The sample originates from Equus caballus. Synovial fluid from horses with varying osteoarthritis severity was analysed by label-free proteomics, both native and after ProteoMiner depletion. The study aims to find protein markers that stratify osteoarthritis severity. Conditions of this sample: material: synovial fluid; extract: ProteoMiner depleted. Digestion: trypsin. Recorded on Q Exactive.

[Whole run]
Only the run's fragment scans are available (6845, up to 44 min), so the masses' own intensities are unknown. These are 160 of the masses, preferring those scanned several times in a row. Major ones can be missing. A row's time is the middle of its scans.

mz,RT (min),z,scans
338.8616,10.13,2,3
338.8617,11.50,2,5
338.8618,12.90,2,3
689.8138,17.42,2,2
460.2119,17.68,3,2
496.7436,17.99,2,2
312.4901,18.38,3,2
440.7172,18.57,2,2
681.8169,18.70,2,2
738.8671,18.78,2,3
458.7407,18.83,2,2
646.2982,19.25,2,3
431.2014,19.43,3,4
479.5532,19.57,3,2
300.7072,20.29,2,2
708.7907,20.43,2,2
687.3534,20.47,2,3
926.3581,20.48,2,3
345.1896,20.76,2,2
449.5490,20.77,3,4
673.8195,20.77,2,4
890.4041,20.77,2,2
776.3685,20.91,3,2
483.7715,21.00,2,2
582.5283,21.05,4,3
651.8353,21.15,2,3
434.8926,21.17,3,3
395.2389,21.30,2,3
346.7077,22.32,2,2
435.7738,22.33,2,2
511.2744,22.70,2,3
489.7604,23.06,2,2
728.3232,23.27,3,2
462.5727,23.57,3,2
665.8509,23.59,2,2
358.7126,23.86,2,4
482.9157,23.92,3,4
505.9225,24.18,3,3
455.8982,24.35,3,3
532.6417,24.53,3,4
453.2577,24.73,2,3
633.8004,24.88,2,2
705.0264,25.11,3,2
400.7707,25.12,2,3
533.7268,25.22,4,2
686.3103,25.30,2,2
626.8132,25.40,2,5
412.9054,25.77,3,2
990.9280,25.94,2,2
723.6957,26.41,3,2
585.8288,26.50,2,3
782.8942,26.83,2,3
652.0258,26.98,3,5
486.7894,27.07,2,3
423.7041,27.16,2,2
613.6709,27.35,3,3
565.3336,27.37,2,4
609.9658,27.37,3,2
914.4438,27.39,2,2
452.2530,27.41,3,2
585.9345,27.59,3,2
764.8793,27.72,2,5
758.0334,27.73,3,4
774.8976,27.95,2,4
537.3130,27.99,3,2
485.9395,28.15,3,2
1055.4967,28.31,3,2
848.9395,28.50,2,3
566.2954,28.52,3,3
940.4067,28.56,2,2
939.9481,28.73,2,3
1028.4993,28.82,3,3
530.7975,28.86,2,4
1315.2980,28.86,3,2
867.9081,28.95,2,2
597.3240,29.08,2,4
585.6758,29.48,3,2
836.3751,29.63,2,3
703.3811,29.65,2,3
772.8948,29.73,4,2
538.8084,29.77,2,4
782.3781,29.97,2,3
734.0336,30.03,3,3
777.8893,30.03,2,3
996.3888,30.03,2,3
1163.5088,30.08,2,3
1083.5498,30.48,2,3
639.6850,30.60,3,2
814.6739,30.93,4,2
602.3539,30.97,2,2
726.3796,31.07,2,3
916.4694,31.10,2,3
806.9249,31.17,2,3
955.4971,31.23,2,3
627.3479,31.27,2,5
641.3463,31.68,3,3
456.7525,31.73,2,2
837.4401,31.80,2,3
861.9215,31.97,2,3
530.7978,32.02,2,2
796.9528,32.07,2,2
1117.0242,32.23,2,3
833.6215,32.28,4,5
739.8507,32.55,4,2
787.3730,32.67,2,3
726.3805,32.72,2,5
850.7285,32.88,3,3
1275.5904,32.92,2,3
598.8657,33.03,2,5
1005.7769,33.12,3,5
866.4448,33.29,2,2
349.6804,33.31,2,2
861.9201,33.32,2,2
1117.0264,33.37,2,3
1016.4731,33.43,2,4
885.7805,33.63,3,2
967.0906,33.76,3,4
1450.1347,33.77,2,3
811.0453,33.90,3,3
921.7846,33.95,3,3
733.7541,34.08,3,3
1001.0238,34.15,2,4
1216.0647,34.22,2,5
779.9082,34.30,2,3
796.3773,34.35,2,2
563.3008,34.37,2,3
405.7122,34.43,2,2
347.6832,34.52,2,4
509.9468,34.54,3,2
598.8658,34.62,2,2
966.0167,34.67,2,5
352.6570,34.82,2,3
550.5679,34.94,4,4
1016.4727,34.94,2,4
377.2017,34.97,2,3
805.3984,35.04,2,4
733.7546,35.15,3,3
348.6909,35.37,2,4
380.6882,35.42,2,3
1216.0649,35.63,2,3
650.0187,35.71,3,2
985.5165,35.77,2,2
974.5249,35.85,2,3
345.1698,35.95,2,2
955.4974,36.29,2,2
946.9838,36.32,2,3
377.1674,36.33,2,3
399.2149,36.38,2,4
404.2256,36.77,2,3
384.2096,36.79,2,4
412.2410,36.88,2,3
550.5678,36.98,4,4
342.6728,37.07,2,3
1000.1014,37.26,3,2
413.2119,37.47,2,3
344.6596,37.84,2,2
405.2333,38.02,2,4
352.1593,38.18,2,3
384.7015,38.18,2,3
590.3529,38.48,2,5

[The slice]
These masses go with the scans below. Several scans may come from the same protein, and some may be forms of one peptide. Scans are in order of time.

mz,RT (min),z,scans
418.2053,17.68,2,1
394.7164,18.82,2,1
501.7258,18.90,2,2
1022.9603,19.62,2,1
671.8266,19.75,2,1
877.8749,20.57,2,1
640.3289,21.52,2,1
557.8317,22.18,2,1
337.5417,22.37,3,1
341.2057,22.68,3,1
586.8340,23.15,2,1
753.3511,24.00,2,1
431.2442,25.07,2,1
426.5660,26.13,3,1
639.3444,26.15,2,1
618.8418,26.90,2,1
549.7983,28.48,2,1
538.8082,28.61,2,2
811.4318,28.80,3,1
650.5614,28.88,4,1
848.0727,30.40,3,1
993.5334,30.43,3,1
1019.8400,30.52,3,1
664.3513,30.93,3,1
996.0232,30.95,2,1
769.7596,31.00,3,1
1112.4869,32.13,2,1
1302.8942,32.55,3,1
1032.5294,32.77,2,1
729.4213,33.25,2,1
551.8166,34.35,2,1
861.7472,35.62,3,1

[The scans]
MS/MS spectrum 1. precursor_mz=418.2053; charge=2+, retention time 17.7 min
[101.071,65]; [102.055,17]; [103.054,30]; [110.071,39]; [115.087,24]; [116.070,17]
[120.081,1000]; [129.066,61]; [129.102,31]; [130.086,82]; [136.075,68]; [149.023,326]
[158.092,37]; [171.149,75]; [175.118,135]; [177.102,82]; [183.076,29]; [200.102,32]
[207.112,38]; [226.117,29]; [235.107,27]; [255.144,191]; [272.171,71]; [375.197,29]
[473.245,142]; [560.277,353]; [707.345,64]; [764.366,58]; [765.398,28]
Possible sequences: {"AGFSSNPR": "very strong, 99%"}
Peak labels: a(2)+ 101.071, imm F 120.081, b(2)+ 129.066, y(1)-NH3+ 158.092, y(1)+ 175.118, int. FS-CO 207.112, int. FS 235.107, y(2)-NH3+ 255.144, y(2)+ 272.171, y(4)+ 473.245, y(5)+ 560.277, y(6)+ 707.345, y(7)+ 764.366

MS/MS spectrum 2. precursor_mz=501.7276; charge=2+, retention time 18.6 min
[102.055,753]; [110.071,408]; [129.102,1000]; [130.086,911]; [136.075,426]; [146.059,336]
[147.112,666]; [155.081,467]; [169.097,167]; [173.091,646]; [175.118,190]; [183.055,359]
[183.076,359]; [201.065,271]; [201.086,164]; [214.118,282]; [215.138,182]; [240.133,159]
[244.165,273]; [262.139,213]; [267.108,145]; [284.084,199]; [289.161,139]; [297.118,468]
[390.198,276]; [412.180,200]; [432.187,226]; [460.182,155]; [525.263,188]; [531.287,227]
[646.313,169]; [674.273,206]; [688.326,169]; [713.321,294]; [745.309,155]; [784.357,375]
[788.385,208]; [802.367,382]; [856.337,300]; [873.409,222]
Possible sequences: {"EANYIGADK with a sodium ion in place of a proton (+21.982 Da) (unlocalised)": "strong, 90%"}
Peak labels: a(1)+ 102.055, y(1)-H2O+ 129.102, y(1)-NH3+ 130.086, imm Y 136.075, y(1)+ 147.112, a(2)+ 173.091, b(2)-H2O+ 183.076, b(2)+ 201.086, b(3)-H2O+ 297.118, y(4)+ 412.180, b(4)-H2O+ 460.182, y(5)+ 525.263, y(6)+ 688.326, y(7)-H2O+ 784.357, y(7)+ 802.367, b(8)+ 856.337, y(8)+ 873.409

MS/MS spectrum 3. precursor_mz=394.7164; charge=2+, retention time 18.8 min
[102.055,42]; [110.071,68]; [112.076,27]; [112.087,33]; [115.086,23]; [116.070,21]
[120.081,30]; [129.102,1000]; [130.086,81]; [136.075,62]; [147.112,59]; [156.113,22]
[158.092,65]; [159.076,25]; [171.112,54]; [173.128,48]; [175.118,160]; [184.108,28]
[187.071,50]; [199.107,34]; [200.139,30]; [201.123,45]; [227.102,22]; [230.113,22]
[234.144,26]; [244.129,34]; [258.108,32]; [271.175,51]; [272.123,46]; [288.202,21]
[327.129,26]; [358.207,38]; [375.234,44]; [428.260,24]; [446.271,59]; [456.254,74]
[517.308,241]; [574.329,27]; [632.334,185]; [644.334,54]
Possible sequences: {"(cam)-VDAASLR": "moderate, 75%"}
Peak labels: imm R-NH3 112.087, a(1)+ 129.102, y(1)-NH3+ 158.092, int. AS 159.076, int. SL-CO 173.128, y(1)+ 175.118, int. DA 187.071, int. SL 201.123, int. AAS 230.113, a(2)+ 244.129, int. DAA 258.108, y(2)-NH3+ 271.175, b(2)+ 272.123, y(2)+ 288.202, y(3)-NH3+ 358.207, y(3)+ 375.234, y(4)-H2O+ 428.260, y(4)+ 446.271, y(5)+ 517.308, y(6)+ 632.334

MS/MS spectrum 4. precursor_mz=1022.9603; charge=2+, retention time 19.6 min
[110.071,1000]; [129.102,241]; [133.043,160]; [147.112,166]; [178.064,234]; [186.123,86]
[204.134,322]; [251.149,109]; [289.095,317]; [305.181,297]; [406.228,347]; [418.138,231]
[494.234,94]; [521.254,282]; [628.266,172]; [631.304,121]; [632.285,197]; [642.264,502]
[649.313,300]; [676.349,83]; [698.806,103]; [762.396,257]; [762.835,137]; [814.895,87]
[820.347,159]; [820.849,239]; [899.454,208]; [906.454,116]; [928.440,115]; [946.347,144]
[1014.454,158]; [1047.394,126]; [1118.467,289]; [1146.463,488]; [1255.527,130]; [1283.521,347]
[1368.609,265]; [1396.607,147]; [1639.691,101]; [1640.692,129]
Possible sequences: {"C(cam)QEPC(cam)RDTVHIQDTTGK": "very strong, 99%"}
Peak labels: imm H 110.071, y(1)-H2O+ 129.102, a(1)+ 133.043, y(1)+ 147.112, y(2)-H2O+ 186.123, y(2)+ 204.134, int. HI 251.149, b(2)+ 289.095, y(3)+ 305.181, y(4)+ 406.228, b(3)+ 418.138, int. HIQD 494.234, y(5)+ 521.254, y(6)-H2O+ 631.304, y(6)-NH3+ 632.285, b(10)++ 642.264, y(6)+ 649.313, b(11)++ 698.806, y(7)+ 762.396, b(12)++ 762.835, b(13)++ 820.347, b(13)++ 13C 820.849, y(8)+ 899.454, b(7)+ 946.347, prec-NH3++ 1014.454, b(8)+ 1047.394, a(9)+ 1118.467, b(9)+ 1146.463, a(10)+ 1255.527, b(10)+ 1283.521, a(11)+ 1368.609, b(11)+ 1396.607, b(13)+ 1639.691, b(13)+ 13C 1640.692

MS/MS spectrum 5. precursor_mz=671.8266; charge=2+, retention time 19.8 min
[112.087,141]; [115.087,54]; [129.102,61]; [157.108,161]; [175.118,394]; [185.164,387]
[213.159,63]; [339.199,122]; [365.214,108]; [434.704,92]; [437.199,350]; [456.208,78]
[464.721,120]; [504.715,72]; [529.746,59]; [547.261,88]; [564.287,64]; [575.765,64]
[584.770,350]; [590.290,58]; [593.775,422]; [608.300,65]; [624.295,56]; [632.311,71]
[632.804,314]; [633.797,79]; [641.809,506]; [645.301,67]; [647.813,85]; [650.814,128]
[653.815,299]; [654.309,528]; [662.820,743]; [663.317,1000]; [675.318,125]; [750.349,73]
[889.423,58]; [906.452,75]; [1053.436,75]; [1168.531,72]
Possible sequences: {"VISDGRENFQR with a sodium ion in place of a proton (+21.982 Da) (unlocalised)": "weak, 40%"}
Peak labels: imm R-NH3 112.087, y(1)-H2O+ 157.108, y(1)+ 175.118, a(2)+ 185.164, b(2)+ 213.159, b(4)+ 437.199, y(4)-NH3+ 547.261, y(4)+ 564.287, b(10)-H2O++ 575.765, b(10)++ 584.770, b(6)-H2O+ 632.311, prec-H2O++ 662.820, prec-NH3++ 663.317, y(5)-H2O+ 675.318, y(7)-NH3+ 889.423, y(7)+ 906.452, b(10)+ 1168.531

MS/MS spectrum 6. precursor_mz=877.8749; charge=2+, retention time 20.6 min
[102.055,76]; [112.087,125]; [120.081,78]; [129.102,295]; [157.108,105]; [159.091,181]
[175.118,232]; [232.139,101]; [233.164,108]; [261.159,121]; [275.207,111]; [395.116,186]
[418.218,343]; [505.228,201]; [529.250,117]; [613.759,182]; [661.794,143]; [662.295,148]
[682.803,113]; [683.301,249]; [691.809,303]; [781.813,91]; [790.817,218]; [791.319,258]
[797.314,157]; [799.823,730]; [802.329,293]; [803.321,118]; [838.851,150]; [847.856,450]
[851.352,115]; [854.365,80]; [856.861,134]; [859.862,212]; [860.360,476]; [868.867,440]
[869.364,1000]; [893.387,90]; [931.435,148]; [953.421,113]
Possible sequences: {"GAEDSRADQAANEWGR with a sodium ion in place of a proton (+21.982 Da) (unlocalised)": "weak, 40%"}
Peak labels: imm E 102.055, imm R-NH3 112.087, y(1)-H2O+ 157.108, imm W 159.091, y(1)+ 175.118, y(2)+ 232.139, y(3)+ 418.218, y(12)-H2O++ 682.803, y(12)++ 691.809, b(15)-H2O++ 781.813, b(15)++ 790.817, b(15)++ 13C 791.319, b(8)+ 802.329, prec-H2O++ 868.867, prec-NH3++ 869.364, y(8)+ 953.421

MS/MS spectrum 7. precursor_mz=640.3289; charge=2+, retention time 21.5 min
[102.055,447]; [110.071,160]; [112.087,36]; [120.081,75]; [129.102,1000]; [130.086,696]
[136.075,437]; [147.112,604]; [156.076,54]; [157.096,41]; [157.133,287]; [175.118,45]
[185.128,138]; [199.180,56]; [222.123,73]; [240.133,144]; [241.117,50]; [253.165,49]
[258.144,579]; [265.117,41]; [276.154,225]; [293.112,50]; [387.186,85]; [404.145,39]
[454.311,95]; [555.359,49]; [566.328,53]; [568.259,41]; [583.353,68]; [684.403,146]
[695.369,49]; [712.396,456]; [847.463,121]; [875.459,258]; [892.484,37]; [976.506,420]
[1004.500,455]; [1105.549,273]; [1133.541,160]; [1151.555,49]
Possible sequences: {"ALIREEYEEK": "very strong, 99%"}
Peak labels: imm E 102.055, imm R-NH3 112.087, y(1)-H2O+ 129.102, y(1)-NH3+ 130.086, imm Y 136.075, y(1)+ 147.112, a(2)+ 157.133, b(2)+ 185.128, y(2)-H2O+ 258.144, int. EY-CO 265.117, y(2)+ 276.154, int. EY 293.112, y(3)-H2O+ 387.186, b(4)+ 454.311, a(5)+ 555.359, b(5)-NH3+ 566.328, y(4)+ 568.259, b(5)+ 583.353, a(6)+ 684.403, b(6)-NH3+ 695.369, b(6)+ 712.396, a(7)+ 847.463, b(7)+ 875.459, a(8)+ 976.506, b(8)+ 1004.500, a(9)+ 1105.549, b(9)+ 1133.541

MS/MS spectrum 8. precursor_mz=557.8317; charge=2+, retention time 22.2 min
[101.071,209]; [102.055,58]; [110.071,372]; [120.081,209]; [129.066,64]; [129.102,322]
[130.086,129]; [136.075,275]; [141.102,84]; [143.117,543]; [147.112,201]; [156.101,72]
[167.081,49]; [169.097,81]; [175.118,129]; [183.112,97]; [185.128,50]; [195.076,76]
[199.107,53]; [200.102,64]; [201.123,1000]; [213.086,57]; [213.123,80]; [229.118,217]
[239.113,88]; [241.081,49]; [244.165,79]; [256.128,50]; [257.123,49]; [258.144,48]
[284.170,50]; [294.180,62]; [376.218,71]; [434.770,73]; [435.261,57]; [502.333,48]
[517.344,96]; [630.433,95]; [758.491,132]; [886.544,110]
Possible sequences: {"DIQQLTLRK": "very strong, 99%"}
Peak labels: imm Q 101.071, y(1)-H2O+ 129.102, y(1)-NH3+ 130.086, y(1)+ 147.112, a(2)+ 201.123, b(2)+ 229.118, y(7)-H2O++ 434.770, y(7)-NH3++ 435.261, y(4)+ 517.344, y(5)+ 630.433, y(6)+ 758.491, y(7)+ 886.544

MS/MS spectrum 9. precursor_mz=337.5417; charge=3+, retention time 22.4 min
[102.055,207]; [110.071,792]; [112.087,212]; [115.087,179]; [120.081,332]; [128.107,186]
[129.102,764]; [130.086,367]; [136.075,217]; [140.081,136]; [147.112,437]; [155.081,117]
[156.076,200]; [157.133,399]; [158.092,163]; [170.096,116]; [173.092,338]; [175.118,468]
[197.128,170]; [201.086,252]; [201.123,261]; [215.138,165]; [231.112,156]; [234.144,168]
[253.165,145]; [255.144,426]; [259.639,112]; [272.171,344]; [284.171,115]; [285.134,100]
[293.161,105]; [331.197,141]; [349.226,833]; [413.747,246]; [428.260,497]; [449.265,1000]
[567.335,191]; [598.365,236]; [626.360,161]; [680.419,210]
Possible sequences: {"LAELRGVPR": "very strong, 99%"}
Peak labels: imm E 102.055, imm R-NH3 112.087, a(2)+ 157.133, y(1)-NH3+ 158.092, int. AE-CO 173.092, y(1)+ 175.118, int. VP 197.128, int. AE 201.086, y(2)-NH3+ 255.144, y(2)+ 272.171, y(5)-NH3++ 284.171, y(6)++ 349.226, y(7)++ 413.747, y(4)+ 428.260, y(8)++ 449.265, y(5)-NH3+ 567.335, y(6)-NH3+ 680.419

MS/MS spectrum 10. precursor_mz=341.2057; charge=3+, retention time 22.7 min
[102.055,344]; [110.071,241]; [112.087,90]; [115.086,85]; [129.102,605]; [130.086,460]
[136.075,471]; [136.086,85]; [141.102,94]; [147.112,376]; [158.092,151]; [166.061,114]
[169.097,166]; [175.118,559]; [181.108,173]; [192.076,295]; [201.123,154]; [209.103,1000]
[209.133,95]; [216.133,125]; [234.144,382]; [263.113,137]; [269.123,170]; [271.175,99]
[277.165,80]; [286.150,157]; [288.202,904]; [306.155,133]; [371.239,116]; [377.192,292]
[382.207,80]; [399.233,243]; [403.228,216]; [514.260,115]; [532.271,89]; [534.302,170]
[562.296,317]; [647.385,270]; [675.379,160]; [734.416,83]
Possible sequences: {"LERLYLSK": "very strong, 99%"}
Peak labels: imm E 102.055, imm R-NH3 112.087, y(1)-H2O+ 129.102, y(1)-NH3+ 130.086, imm Y 136.075, y(1)+ 147.112, y(2)-H2O+ 216.133, y(2)+ 234.144, a(3)+ 371.239, b(3)-NH3+ 382.207, b(3)+ 399.233, int. ERLY 562.296, a(5)+ 647.385, b(5)+ 675.379
Probable co-eluting peptide: AHPALEDLR/3 at m/z 341.19, with y(1)+ 175.118, b(2)+ 209.103, y(2)+ 288.202, b(3)+ 306.155, b(4)+ 377.192, y(3)+ 403.228, y(4)+ 532.271

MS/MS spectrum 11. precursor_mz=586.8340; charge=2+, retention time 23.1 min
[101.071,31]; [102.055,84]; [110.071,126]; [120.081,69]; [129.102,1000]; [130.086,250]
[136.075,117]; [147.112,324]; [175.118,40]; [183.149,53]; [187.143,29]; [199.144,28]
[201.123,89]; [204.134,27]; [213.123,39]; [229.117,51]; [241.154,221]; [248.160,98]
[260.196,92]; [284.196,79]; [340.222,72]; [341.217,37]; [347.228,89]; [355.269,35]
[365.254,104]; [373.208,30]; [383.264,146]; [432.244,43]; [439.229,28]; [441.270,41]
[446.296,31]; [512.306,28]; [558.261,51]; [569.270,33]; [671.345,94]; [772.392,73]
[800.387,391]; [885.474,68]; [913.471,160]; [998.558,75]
Possible sequences: {"(cam)-RQESLELIK": "moderate, 65%", "RQE(cam)SLELIK": "very weak, 10%"}
These differ only in where the modification sits.
Peak labels, taking the likeliest candidate: imm Q 101.071, imm E 102.055, y(1)-H2O+ 129.102, y(1)-NH3+ 130.086, y(1)+ 147.112, y(2)+ 260.196, y(3)-H2O+ 355.269, b(4)+ 558.261, b(5)+ 671.345, a(6)+ 772.392, b(6)+ 800.387, a(7)+ 885.474, b(7)+ 913.471

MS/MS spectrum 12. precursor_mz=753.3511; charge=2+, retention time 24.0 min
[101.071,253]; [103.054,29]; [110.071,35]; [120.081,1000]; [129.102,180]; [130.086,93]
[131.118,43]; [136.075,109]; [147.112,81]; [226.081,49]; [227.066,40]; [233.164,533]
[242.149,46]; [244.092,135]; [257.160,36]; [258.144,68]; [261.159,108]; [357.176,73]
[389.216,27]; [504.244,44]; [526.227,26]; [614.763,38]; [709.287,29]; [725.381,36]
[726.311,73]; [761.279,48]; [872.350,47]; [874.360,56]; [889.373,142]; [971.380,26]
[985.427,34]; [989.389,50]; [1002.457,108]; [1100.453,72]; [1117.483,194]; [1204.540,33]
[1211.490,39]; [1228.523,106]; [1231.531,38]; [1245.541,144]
Possible sequences: no peptide assigned

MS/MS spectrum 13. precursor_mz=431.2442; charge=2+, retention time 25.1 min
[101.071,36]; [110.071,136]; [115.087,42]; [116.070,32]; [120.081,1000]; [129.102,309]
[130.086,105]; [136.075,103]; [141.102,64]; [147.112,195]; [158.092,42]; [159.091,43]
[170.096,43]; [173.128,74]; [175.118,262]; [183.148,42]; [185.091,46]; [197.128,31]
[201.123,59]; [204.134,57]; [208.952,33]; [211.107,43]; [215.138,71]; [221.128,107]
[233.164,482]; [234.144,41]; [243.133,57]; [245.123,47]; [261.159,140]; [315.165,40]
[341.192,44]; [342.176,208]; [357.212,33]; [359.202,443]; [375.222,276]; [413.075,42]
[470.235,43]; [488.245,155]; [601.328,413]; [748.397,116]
Possible sequences: {"LFLEPSR": "very strong, 99%"}
Peak labels: imm F 120.081, y(1)-NH3+ 158.092, y(1)+ 175.118, int. PS 185.091, int. LE-CO 215.138, a(2)+ 233.164, int. LE 243.133, y(2)-NH3+ 245.123, b(2)+ 261.159, y(3)-H2O+ 341.192, y(3)-NH3+ 342.176, y(3)+ 359.202, y(4)-H2O+ 470.235, y(4)+ 488.245, y(5)+ 601.328, y(6)+ 748.397

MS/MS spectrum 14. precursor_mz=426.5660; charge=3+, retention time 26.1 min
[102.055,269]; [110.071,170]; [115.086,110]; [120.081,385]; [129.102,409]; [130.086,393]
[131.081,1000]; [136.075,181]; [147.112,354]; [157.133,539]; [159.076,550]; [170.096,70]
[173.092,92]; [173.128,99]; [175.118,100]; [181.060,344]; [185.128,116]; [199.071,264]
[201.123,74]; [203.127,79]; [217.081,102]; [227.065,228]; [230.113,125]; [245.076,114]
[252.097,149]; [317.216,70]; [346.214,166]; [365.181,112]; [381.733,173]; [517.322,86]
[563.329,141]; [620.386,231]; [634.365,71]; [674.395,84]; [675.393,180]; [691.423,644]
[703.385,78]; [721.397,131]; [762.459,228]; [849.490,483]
Possible sequences: {"EDAISAAFRGLK": "very strong, 99%"}
Peak labels: a(1)+ 102.055, imm F 120.081, y(1)-H2O+ 129.102, y(1)-NH3+ 130.086, int. SA-CO 131.081, y(1)+ 147.112, int. AI-CO 157.133, int. SA 159.076, int. IS-CO 173.128, int. AI 185.128, int. IS 201.123, a(2)+ 217.081, b(2)-H2O+ 227.065, int. SAA 230.113, b(2)+ 245.076, y(3)+ 317.216, y(6)++ 346.214, y(7)++ 381.733, y(5)+ 620.386, y(6)-NH3+ 674.395, y(6)+ 691.423, y(7)+ 762.459, y(8)+ 849.490

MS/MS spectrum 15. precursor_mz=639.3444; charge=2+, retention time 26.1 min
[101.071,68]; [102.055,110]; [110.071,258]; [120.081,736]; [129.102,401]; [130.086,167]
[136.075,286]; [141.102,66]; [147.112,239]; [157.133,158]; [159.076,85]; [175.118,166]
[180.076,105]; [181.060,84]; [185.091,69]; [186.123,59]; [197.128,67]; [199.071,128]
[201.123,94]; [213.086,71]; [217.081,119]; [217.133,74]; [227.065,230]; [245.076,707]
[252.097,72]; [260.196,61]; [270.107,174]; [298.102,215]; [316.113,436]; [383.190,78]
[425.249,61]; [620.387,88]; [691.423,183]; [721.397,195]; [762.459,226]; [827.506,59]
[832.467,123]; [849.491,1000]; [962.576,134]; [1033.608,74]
Same neutral mass as scan 14, at another charge and at about the same time. The peaks in common include that scan's b(2)+, y(1)+, y(5)+, y(6)+, y(7)+ and y(8)+.
Possible sequences: {"EDAISAAFRGLK": "very strong, 99%"}
Peak labels: a(1)+ 102.055, imm F 120.081, y(1)-H2O+ 129.102, y(1)-NH3+ 130.086, y(1)+ 147.112, int. SA 159.076, int. IS 201.123, a(2)+ 217.081, b(2)-H2O+ 227.065, b(2)+ 245.076, y(2)+ 260.196, b(3)-H2O+ 298.102, b(3)+ 316.113, y(8)++ 425.249, y(5)+ 620.387, y(6)+ 691.423, y(7)+ 762.459, y(8)-NH3+ 832.467, y(8)+ 849.491, y(9)+ 962.576, y(10)+ 1033.608

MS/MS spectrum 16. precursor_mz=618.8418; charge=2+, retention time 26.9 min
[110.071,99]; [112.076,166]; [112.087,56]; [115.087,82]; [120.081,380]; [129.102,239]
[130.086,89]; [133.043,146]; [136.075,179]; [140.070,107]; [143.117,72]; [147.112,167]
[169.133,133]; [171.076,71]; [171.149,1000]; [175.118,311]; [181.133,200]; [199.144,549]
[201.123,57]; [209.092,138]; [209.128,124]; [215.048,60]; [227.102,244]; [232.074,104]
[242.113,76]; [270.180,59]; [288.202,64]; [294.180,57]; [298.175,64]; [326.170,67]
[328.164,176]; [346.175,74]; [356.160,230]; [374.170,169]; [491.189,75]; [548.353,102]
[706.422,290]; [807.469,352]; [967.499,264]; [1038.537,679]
Possible sequences: {"VVAC(cam)TSAFLLR": "very strong, 99%"}
Peak labels: imm R-NH3 112.087, imm F 120.081, imm C(cam) 133.043, a(2)+ 171.149, y(1)+ 175.118, b(2)-H2O+ 181.133, b(2)+ 199.144, int. AC(cam) 232.074, b(3)+ 270.180, y(2)+ 288.202, y(4)+ 548.353, y(6)+ 706.422, y(7)+ 807.469, y(8)+ 967.499, y(9)+ 1038.537

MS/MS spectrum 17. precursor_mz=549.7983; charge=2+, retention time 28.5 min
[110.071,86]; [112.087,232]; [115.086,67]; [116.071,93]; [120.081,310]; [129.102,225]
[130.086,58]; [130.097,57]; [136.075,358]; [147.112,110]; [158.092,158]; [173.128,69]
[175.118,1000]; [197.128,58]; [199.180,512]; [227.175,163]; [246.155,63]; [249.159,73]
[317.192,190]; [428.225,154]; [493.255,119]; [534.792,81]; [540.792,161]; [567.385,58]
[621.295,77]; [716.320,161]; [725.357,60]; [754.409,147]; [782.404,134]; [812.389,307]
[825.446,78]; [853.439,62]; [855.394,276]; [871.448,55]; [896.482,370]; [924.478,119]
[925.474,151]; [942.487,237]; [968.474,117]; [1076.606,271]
Possible sequences: {"LLSFLGEAAR, carrying a sodium ion in place of a proton (+21.982 Da) at an undetermined site": "strong, 90%"}
Peak labels: imm R-NH3 112.087, imm F 120.081, y(1)-NH3+ 158.092, y(1)+ 175.118, a(2)+ 199.180, b(2)+ 227.175, y(2)+ 246.155, y(3)+ 317.192, y(9)++ 493.255, prec-H2O++ 540.792, y(6)-NH3+ 621.295, a(7)+ 754.409, b(7)+ 782.404, a(8)+ 825.446, b(8)+ 853.439, y(8)-NH3+ 855.394, a(9)+ 896.482, b(9)+ 924.478, y(9)-NH3+ 968.474

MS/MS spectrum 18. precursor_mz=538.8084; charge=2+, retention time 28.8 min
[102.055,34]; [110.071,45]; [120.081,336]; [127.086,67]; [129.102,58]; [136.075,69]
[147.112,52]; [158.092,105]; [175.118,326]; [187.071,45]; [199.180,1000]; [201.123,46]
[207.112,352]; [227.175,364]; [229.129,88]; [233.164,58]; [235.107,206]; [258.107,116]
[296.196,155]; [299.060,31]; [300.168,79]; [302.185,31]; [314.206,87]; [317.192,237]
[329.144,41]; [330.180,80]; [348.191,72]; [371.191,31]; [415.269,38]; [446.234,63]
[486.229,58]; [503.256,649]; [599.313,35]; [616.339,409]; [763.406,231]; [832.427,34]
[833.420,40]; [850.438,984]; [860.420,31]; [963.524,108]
Relative to scan 17, this peptide measures about 21.98 Da lighter. Recurring here: scan 17's b(2)+, y(1)+ and y(3)+.
Possible sequences: {"LLSFLGEAAR": "very strong, 99%"}
Peak labels: imm E 102.055, imm F 120.081, y(1)-NH3+ 158.092, y(1)+ 175.118, int. GE 187.071, a(2)+ 199.180, int. LS 201.123, int. SF-CO 207.112, b(2)+ 227.175, y(2)-NH3+ 229.129, int. SF 235.107, int. GEA 258.107, b(3)-H2O+ 296.196, y(3)-NH3+ 300.168, b(3)+ 314.206, y(3)+ 317.192, int. GEAA 329.144, int. LSF-H2O 330.180, int. LSF 348.191, int. LGEA 371.191, y(4)+ 446.234, y(5)-NH3+ 486.229, y(5)+ 503.256, y(6)-NH3+ 599.313, y(6)+ 616.339, y(7)+ 763.406, y(8)-H2O+ 832.427, y(8)-NH3+ 833.420, y(8)+ 850.438, y(9)+ 963.524

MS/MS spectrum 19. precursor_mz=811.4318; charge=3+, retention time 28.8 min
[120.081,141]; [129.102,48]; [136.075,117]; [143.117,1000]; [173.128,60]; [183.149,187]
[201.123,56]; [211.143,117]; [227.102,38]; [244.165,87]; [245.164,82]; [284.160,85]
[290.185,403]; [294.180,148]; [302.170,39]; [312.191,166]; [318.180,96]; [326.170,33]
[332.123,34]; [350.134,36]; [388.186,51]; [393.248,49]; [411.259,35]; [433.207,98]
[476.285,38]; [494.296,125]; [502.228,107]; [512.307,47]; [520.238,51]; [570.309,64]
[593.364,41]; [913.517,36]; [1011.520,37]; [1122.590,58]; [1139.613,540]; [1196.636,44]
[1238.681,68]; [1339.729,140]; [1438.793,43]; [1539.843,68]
Possible sequences: {"(cam)-LFDSYPITVTVPEVVSRNNPK": "moderate, 70%"}
Peak labels: imm F 120.081, y(1)-H2O+ 129.102, imm Y 136.075, a(1)+ 143.117, int. TV-CO 173.128, int. PI-CO 183.149, int. TV 201.123, int. PI 211.143, int. PE 227.102, y(2)+ 244.165, int. TVT-H2O 284.160, a(2)+ 290.185, int. PIT-H2O 294.180, int. TVT 302.170, int. PIT 312.191, b(2)+ 318.180, int. VPE 326.170, int. FDS-H2O 332.123, int. FDS 350.134, int. PITV 411.259, b(3)+ 433.207, b(4)-H2O+ 502.228, int. PITVT 512.307, b(4)+ 520.238, y(10)++ 570.309, y(8)+ 913.517, y(10)-NH3+ 1122.590, y(10)+ 1139.613, y(11)+ 1238.681, y(12)+ 1339.729, y(13)+ 1438.793, y(14)+ 1539.843

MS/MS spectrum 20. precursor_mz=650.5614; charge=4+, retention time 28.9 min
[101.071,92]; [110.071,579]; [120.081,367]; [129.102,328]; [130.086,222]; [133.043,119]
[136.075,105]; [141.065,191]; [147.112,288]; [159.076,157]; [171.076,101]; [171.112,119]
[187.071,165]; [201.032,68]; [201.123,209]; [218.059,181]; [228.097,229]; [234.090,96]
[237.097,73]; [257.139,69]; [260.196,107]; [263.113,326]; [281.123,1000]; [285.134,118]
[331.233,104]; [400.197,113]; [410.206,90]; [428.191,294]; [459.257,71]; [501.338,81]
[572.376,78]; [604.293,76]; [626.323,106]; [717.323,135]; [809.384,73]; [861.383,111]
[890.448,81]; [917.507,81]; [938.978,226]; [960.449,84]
Possible sequences: not identified

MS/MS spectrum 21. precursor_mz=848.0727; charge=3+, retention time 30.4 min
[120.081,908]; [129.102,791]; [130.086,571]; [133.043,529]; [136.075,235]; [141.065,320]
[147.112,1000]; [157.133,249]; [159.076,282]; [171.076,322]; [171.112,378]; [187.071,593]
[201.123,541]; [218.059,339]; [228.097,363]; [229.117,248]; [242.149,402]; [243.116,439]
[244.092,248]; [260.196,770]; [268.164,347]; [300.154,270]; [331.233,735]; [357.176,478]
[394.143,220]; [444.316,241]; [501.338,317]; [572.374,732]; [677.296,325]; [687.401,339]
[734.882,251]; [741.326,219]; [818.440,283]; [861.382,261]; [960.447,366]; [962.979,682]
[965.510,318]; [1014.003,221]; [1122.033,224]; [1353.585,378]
Possible sequences: {"ADIGC(cam)TPGSGRDYAGVFMDAGLALK": "very strong, 99%"}
Peak labels: imm F 120.081, y(1)-H2O+ 129.102, y(1)-NH3+ 130.086, imm C(cam) 133.043, imm Y 136.075, y(1)+ 147.112, a(2)+ 159.076, int. IG 171.112, b(2)+ 187.071, int. DI-CO 201.123, int. GC(cam) 218.059, int. DI 229.117, int. AGL 242.149, int. DAG 244.092, y(2)+ 260.196, b(3)+ 300.154, y(3)+ 331.233, b(4)+ 357.176, int. FMD 394.143, y(4)+ 444.316, y(5)+ 501.338, y(6)+ 572.374, y(7)+ 687.401, y(8)+ 818.440, y(19)++ 962.979, y(9)+ 965.510, y(22)++ 1122.033

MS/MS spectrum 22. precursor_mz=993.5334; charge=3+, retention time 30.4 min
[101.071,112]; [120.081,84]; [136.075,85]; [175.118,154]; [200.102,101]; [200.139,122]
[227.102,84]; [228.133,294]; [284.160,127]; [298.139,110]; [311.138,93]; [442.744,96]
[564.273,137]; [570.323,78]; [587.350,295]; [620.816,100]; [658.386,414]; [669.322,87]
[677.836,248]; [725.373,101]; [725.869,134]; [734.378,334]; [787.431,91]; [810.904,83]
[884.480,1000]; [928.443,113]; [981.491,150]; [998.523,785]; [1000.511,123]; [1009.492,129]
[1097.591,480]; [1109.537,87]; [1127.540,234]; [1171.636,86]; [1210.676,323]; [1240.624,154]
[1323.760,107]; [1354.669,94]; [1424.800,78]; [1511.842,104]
Possible sequences: {"EDGLTRQQAQLNLSTLLVNPEAPTLTR": "very strong, 99%"}
Peak labels: imm Q 101.071, y(1)+ 175.118, int. QA 200.102, int. LN-CO 200.139, int. PE 227.102, int. LN 228.133, int. PEA 298.139, y(8)++ 442.744, b(10)++ 564.273, y(5)-NH3+ 570.323, y(5)+ 587.350, b(11)++ 620.816, y(6)+ 658.386, b(12)-NH3++ 669.322, b(12)++ 677.836, b(13)-H2O++ 725.373, b(13)-NH3++ 725.869, b(13)++ 734.378, y(7)+ 787.431, y(8)+ 884.480, b(8)+ 928.443, y(9)+ 998.523, y(10)+ 1097.591, b(10)-H2O+ 1109.537, b(10)+ 1127.540, y(11)+ 1210.676, b(11)+ 1240.624, y(12)+ 1323.760, b(12)+ 1354.669, y(13)+ 1424.800, y(14)+ 1511.842

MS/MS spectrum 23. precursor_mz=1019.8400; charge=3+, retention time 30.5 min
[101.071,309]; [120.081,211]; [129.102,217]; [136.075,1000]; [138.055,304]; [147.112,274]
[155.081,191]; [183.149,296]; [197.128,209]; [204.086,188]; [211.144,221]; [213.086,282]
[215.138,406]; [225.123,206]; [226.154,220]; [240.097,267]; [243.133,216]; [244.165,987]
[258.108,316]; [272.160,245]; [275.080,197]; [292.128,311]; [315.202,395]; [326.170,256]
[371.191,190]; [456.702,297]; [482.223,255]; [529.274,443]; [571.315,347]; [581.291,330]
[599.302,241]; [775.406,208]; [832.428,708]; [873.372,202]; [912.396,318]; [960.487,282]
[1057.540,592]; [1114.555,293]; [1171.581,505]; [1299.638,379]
Possible sequences: {"ELEQVC(cam)NPIITGLYQGAGGPGAGGFGAQAPK": "strong, 90%"}
Peak labels: imm Q 101.071, imm F 120.081, y(1)-H2O+ 129.102, imm Y 136.075, y(1)+ 147.112, int. GP 155.081, int. PI-CO 183.149, int. PI 211.144, a(2)+ 215.138, b(2)-H2O+ 225.123, y(2)-H2O+ 226.154, int. EQ-H2O 240.097, b(2)+ 243.133, y(2)+ 244.165, int. EQ 258.108, int. ITG 272.160, int. C(cam)N 275.080, int. YQ 292.128, y(3)+ 315.202, int. LEQ 371.191, b(4)-H2O+ 482.223, y(12)++ 529.274, y(6)+ 571.315, b(5)-H2O+ 581.291, b(5)+ 599.302, y(8)+ 775.406, y(9)+ 832.428, b(7)+ 873.372, y(11)+ 960.487, y(12)+ 1057.540, y(13)+ 1114.555, y(14)+ 1171.581, y(16)+ 1299.638

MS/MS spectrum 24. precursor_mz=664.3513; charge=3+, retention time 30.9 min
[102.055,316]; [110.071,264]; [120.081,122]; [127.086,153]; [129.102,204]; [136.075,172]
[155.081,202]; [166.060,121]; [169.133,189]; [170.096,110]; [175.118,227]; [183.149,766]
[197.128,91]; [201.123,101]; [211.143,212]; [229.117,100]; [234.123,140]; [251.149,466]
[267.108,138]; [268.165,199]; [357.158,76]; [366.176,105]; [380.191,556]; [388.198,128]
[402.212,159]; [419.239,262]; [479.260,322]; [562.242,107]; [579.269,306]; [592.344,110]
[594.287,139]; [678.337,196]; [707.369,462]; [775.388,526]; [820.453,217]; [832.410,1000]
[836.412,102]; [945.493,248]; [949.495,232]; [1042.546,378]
Possible sequences: {"IHEVLDLEPLGPVC(cam)PFR": "very strong, 99%"}
Peak labels: imm E 102.055, imm H 110.071, imm F 120.081, int. GP-CO 127.086, int. GP 155.081, int. PV-CO 169.133, y(1)+ 175.118, int. PL-CO 183.149, int. PV 197.128, int. EV-CO 201.123, int. PL 211.143, int. EV 229.117, b(2)+ 251.149, int. HE 267.108, int. PLG 268.165, int. PVC(cam) 357.158, int. HEV 366.176, b(3)+ 380.191, y(6)++ 388.198, y(3)-NH3+ 402.212, y(3)+ 419.239, b(4)+ 479.260, y(4)-NH3+ 562.242, y(4)+ 579.269, b(5)+ 592.344, y(5)+ 678.337, b(6)+ 707.369, y(6)+ 775.388, b(7)+ 820.453, y(7)+ 832.410, y(8)+ 945.493, b(8)+ 949.495, y(9)+ 1042.546

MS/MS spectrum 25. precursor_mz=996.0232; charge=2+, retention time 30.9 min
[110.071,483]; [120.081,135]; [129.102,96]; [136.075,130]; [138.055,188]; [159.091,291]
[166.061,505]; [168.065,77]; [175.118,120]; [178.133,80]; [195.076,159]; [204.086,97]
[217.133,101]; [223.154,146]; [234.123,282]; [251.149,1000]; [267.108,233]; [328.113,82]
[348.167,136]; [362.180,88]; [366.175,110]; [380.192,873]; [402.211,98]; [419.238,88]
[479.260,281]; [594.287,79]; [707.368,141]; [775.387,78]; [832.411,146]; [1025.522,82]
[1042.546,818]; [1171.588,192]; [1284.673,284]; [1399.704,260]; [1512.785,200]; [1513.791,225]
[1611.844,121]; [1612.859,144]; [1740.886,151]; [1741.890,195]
The same neutral mass as scan 24, at another charge and at about the same time. The peaks in common include that scan's b(3)+, b(4)+, b(6)+, y(1)+, y(3)+, y(6)+, y(7)+ and y(9)+.
Possible sequences: {"IHEVLDLEPLGPVC(cam)PFR": "very strong, 99%"}
Peak labels: imm H 110.071, imm F 120.081, y(1)+ 175.118, a(2)+ 223.154, b(2)+ 251.149, int. HE 267.108, int. HEV-H2O 348.167, b(3)-H2O+ 362.180, int. HEV 366.175, b(3)+ 380.192, y(3)-NH3+ 402.211, y(3)+ 419.238, b(4)+ 479.260, b(6)+ 707.368, y(6)+ 775.387, y(7)+ 832.411, y(9)-NH3+ 1025.522, y(9)+ 1042.546, y(10)+ 1171.588, y(11)+ 1284.673, y(12)+ 1399.704, y(13)+ 1512.785, y(13)+ 13C 1513.791, y(14)+ 1611.844, y(14)+ 13C 1612.859, y(15)+ 1740.886, y(15)+ 13C 1741.890

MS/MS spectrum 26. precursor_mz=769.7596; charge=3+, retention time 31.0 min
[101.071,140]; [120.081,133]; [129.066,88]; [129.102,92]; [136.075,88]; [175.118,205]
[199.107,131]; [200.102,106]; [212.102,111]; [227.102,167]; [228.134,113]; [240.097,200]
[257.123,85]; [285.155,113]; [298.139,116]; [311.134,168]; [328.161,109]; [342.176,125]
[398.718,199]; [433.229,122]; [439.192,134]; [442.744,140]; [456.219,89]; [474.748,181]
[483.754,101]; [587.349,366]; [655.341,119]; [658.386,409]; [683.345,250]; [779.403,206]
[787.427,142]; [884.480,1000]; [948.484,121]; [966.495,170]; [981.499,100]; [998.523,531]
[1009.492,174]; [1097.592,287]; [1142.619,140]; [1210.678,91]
Against scan 22, this peptide measures about 671.32 Da lighter. Recurring here: that scan's y(1)+, y(5)+, y(6)+, y(7)+, y(8)+, y(8)++ and y(9)+. Moved by the same mass: scan 22's b(8)+ to 257.123 (b(2)+ here), b(10)+ to 456.219 (b(4)+ here), b(12)+ to 683.345 (b(6)+ here).
Possible sequences: {"QQAQLNLSTLLVNPEAPTLTR": "very strong, 99%"}
Peak labels: a(1)+ 101.071, y(1)+ 175.118, int. PT 199.107, int. QA 200.102, int. NP 212.102, int. PE 227.102, int. LN 228.134, b(2)-NH3+ 240.097, b(2)+ 257.123, int. PEA 298.139, b(3)-NH3+ 311.134, b(3)+ 328.161, b(4)-NH3+ 439.192, y(8)++ 442.744, b(4)+ 456.219, y(5)+ 587.349, y(6)+ 658.386, b(6)+ 683.345, b(7)-NH3+ 779.403, y(7)+ 787.427, y(8)+ 884.480, b(9)-H2O+ 966.495, y(9)-NH3+ 981.499, y(9)+ 998.523, b(10)+ 1097.592, b(11)+ 1210.678

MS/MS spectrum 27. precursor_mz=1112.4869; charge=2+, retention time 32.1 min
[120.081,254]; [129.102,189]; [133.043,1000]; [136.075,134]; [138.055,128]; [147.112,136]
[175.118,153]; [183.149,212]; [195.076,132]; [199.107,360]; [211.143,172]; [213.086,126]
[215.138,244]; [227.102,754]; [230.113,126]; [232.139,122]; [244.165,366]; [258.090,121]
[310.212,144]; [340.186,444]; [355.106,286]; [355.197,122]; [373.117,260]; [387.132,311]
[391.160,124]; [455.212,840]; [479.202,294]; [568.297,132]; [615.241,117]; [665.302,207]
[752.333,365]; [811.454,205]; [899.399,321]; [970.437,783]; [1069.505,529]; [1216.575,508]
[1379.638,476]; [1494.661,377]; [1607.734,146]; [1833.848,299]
Possible sequences: {"ETC(cam)PELDYFVAFSSVSC(cam)GR": "very strong, 99%"}
Peak labels: imm F 120.081, imm C(cam) 133.043, imm Y 136.075, y(1)+ 175.118, int. PE-CO 199.107, b(2)-H2O+ 213.086, int. PE 227.102, y(2)+ 232.139, int. C(cam)P 258.090, int. PEL 340.186, b(3)-H2O+ 373.117, int. C(cam)PE 387.132, int. PELD 455.212, y(4)+ 479.202, y(6)+ 665.302, y(7)+ 752.333, y(8)+ 899.399, y(9)+ 970.437, y(10)+ 1069.505, y(11)+ 1216.575, y(12)+ 1379.638, y(13)+ 1494.661, y(14)+ 1607.734, y(16)+ 1833.848

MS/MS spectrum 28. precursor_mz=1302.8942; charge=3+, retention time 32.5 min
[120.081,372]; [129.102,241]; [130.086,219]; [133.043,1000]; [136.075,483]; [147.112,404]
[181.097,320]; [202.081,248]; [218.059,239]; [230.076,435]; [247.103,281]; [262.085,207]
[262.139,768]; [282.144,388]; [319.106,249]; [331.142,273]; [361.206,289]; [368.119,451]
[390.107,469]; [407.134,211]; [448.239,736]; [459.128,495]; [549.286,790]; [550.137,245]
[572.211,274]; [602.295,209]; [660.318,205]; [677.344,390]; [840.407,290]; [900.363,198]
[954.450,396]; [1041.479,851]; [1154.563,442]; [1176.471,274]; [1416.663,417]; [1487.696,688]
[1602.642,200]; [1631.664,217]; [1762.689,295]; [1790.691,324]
Possible sequences: {"DNC(cam)C(cam)ILDERFGSYC(cam)PTTC(cam)GIADFLSNYQTSVDK": "very strong, 99%"}
Peak labels: imm F 120.081, y(1)-H2O+ 129.102, y(1)-NH3+ 130.086, imm C(cam) 133.043, imm Y 136.075, y(1)+ 147.112, a(2)+ 202.081, int. C(cam)G 218.059, b(2)+ 230.076, int. TC(cam) 262.085, y(2)+ 262.139, int. TC(cam)G 319.106, int. C(cam)GI 331.142, y(3)+ 361.206, b(3)+ 390.107, y(4)+ 448.239, y(5)+ 549.286, b(4)+ 550.137, y(6)-NH3+ 660.318, y(6)+ 677.344, y(7)+ 840.407, y(8)+ 954.450, y(9)+ 1041.479, y(10)+ 1154.563, b(9)+ 1176.471, y(12)+ 1416.663, y(13)+ 1487.696, a(14)+ 1762.689, b(14)+ 1790.691

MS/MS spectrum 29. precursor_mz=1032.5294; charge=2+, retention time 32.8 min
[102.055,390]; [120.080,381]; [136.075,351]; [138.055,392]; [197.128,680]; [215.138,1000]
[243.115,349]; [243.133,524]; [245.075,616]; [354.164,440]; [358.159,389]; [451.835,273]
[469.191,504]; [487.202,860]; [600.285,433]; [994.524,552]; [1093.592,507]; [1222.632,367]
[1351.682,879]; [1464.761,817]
Possible sequences: {"EIEDIIEEVTANYIREK": "strong, 90%"}
Peak labels: a(1)+ 102.055, imm Y 136.075, a(2)+ 215.138, b(2)+ 243.133, int. ED 245.075, b(3)-H2O+ 354.164, int. IED 358.159, b(4)-H2O+ 469.191, b(4)+ 487.202, b(5)+ 600.285, y(8)+ 994.524, y(9)+ 1093.592, y(10)+ 1222.632, y(11)+ 1351.682, y(12)+ 1464.761

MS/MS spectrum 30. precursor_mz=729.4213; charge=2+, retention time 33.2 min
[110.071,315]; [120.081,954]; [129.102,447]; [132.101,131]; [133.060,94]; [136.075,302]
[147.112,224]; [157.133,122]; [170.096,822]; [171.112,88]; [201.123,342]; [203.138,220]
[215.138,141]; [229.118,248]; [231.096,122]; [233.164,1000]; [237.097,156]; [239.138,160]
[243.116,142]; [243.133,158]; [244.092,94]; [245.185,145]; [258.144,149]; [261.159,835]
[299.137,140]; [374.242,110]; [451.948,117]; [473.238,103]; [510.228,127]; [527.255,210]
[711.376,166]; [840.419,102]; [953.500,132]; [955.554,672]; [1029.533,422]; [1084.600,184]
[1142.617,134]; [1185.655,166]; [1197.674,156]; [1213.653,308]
Relative to scan 13, the neutral mass is about 596.35 Da heavier. The peaks in common include scan 13's b(2)+. Moved by the same mass: that scan's y(3)+ to 955.554 (y(9)+ here), y(4)+ to 1084.600 (y(10)+ here), y(5)+ to 1197.674 (y(11)+ here).
Possible sequences: {"LFLEPSRADIALL": "very strong, 99%"}
Peak labels: imm F 120.081, y(1)+ 132.101, int. DI-CO 201.123, int. LE-CO 215.138, int. DI 229.118, a(2)+ 233.164, int. LE 243.133, y(2)+ 245.185, b(2)+ 261.159, b(3)+ 374.242, int. PSRAD 527.255, y(9)+ 955.554, b(9)+ 1029.533, y(10)+ 1084.600, b(10)+ 1142.617, a(11)+ 1185.655, y(11)+ 1197.674, b(11)+ 1213.653

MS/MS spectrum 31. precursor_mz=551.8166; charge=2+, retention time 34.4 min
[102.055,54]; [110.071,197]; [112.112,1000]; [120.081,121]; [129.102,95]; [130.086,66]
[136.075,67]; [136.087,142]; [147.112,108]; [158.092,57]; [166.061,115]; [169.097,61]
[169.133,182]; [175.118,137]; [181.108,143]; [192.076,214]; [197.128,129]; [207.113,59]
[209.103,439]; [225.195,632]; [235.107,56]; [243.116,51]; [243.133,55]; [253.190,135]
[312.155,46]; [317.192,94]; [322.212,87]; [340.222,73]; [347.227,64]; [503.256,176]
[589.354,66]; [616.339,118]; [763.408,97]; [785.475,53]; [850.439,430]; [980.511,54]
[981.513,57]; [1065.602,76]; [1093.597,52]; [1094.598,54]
Compared with scan 18, the neutral mass is about 26.02 Da heavier. Shared peaks include that scan's y(1)+, y(3)+, y(5)+, y(6)+, y(7)+ and y(8)+. Shifted by that mass: that scan's b(2)+ to 253.190, b(3)+ to 340.222.
Possible sequences: {"(+26)-LLSFLGEAAR": "moderate, 80%"}
Peak labels: imm E 102.055, a(1)+ 112.112, imm F 120.081, y(1)-NH3+ 158.092, y(1)+ 175.118, int. SF-CO 207.113, a(2)+ 225.195, int. SF 235.107, b(2)+ 253.190, y(3)+ 317.192, b(3)-H2O+ 322.212, b(3)+ 340.222, y(5)+ 503.256, y(6)+ 616.339, y(7)+ 763.408, y(8)+ 850.439

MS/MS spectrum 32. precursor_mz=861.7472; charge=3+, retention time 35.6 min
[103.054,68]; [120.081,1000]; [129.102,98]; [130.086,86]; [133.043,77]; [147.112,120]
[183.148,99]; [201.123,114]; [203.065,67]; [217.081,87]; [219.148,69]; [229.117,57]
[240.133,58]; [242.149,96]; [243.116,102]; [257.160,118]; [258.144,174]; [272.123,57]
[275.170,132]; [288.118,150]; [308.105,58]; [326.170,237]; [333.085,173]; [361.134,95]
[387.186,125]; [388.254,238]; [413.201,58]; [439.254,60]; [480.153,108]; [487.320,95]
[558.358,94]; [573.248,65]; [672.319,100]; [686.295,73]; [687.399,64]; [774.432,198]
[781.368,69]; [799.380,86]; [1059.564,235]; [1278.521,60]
Possible sequences: {"ASDSPIDLFC(cam)GDFVGDISEAVIQK": "very strong, 99%"}
Peak labels: imm F 120.081, y(1)-H2O+ 129.102, y(1)-NH3+ 130.086, imm C(cam) 133.043, y(1)+ 147.112, int. IS 201.123, int. SD 203.065, int. SE 217.081, int. ID 229.117, int. IQ 242.149, y(2)-H2O+ 257.160, y(2)-NH3+ 258.144, int. VGD 272.123, y(2)+ 275.170, int. SEA 288.118, int. FC(cam) 308.105, int. PID 326.170, int. C(cam)GD 333.085, b(4)+ 361.134, int. SEAV 387.186, y(3)+ 388.254, int. DSPI 413.201, int. PIDL 439.254, int. FC(cam)GD 480.153, y(4)+ 487.320, y(5)+ 558.358, b(7)+ 686.295, y(6)+ 687.399, y(7)+ 774.432, b(8)-H2O+ 781.368, b(8)+ 799.380, y(10)+ 1059.564, b(12)+ 1278.521

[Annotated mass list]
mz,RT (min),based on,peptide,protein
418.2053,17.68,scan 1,AGFSSNPR,CILP
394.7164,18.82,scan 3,(cam)-VDAASLR (uncertain),"DCN, if the peptide is right"
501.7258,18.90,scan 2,EANYIGADK with a sodium ion in place of a proton (+21.982 Da) (unlocalised),Serum amyloid A protein (F6ZPQ6)
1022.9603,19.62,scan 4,C(cam)QEPC(cam)RDTVHIQDTTGK,FGG
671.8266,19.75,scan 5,VISDGRENFQR + a sodium ion in place of a proton (+21.982 Da) (site open) (only a guess),"Serum amyloid A protein (F6ZPQ6), if the peptide is right"
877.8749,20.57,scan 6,GAEDSRADQAANEWGR with a sodium ion in place of a proton (+21.982 Da); the site is not settled (only a guess),"Serum amyloid A protein (F6ZPQ6), if the peptide is right"
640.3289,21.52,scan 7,ALIREEYEEK,AIG1-type G domain-containing protein (F7BTI3)
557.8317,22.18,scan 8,DIQQLTLRK,FASN
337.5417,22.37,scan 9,LAELRGVPR,DPYSL2
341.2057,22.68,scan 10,LERLYLSK,DCN
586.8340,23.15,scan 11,(cam)-RQESLELIK (uncertain),"Complement C3 (A0A9L0RG95), if the peptide is right"
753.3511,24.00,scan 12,unassigned,-
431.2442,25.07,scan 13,LFLEPSR,PLG
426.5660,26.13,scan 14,EDAISAAFRGLK,LUM
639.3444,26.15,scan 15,EDAISAAFRGLK,LUM
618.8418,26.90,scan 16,VVAC(cam)TSAFLLR,BLVRB
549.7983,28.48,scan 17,"LLSFLGEAAR, carrying a sodium ion in place of a proton (+21.982 Da) at an undetermined site",Serum amyloid A protein (F6ZPQ6)
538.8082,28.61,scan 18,LLSFLGEAAR,Serum amyloid A protein (F6ZPQ6)
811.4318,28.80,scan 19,(cam)-LFDSYPITVTVPEVVSRNNPK (uncertain),"CLU, if the peptide is right"
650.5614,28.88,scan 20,unassigned,-
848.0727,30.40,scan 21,ADIGC(cam)TPGSGRDYAGVFMDAGLALK,Complement C3 (A0A9L0RG95)
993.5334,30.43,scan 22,EDGLTRQQAQLNLSTLLVNPEAPTLTR,FASN
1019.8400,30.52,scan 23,ELEQVC(cam)NPIITGLYQGAGGPGAGGFGAQAPK,HSPA1B
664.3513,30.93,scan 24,IHEVLDLEPLGPVC(cam)PFR,DCN
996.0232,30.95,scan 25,IHEVLDLEPLGPVC(cam)PFR,DCN
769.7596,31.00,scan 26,QQAQLNLSTLLVNPEAPTLTR,FASN
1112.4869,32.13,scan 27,ETC(cam)PELDYFVAFSSVSC(cam)GR,FASN
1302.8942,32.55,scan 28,DNC(cam)C(cam)ILDERFGSYC(cam)PTTC(cam)GIADFLSNYQTSVDK,FGG
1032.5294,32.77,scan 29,EIEDIIEEVTANYIREK,IQGAP2
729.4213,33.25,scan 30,LFLEPSRADIALL,PLG
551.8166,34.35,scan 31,(+26)-LLSFLGEAAR (uncertain),"Serum amyloid A protein (F6ZPQ6), if the peptide is right"
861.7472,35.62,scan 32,ASDSPIDLFC(cam)GDFVGDISEAVIQK,GDA

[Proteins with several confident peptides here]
- Scans 2, 17 and 18: 2 peptides of Serum amyloid A protein (LOC102150143, F6ZPQ6). These scans cover residues 19-28 and 42-50 of its 128 residues. Scans 5, 6 and 31 may belong here too.
- Scans 4 and 28: 2 peptides of Fibrinogen gamma chain (FGG, F6W2Y1). These scans cover residues 32-64 and 161-177 of its 444 residues.
- Scans 8, 22, 26 and 27: 4 peptides of Fatty acid synthase (FASN, F7DDN1). These scans cover residues 2090-2108, 2261-2269 and 2290-2316 of its 2594 residues.
- Scans 10, 24 and 25: 2 peptides of Decorin (DCN, O46542). These scans cover residues 42-58 and 132-139 of its 360 residues. Scan 3 may belong here too.
- Scans 13 and 30: 2 peptides of Plasminogen (PLG, A0A9L0SQ87). These scans cover residues 725-737 of its 878 residues.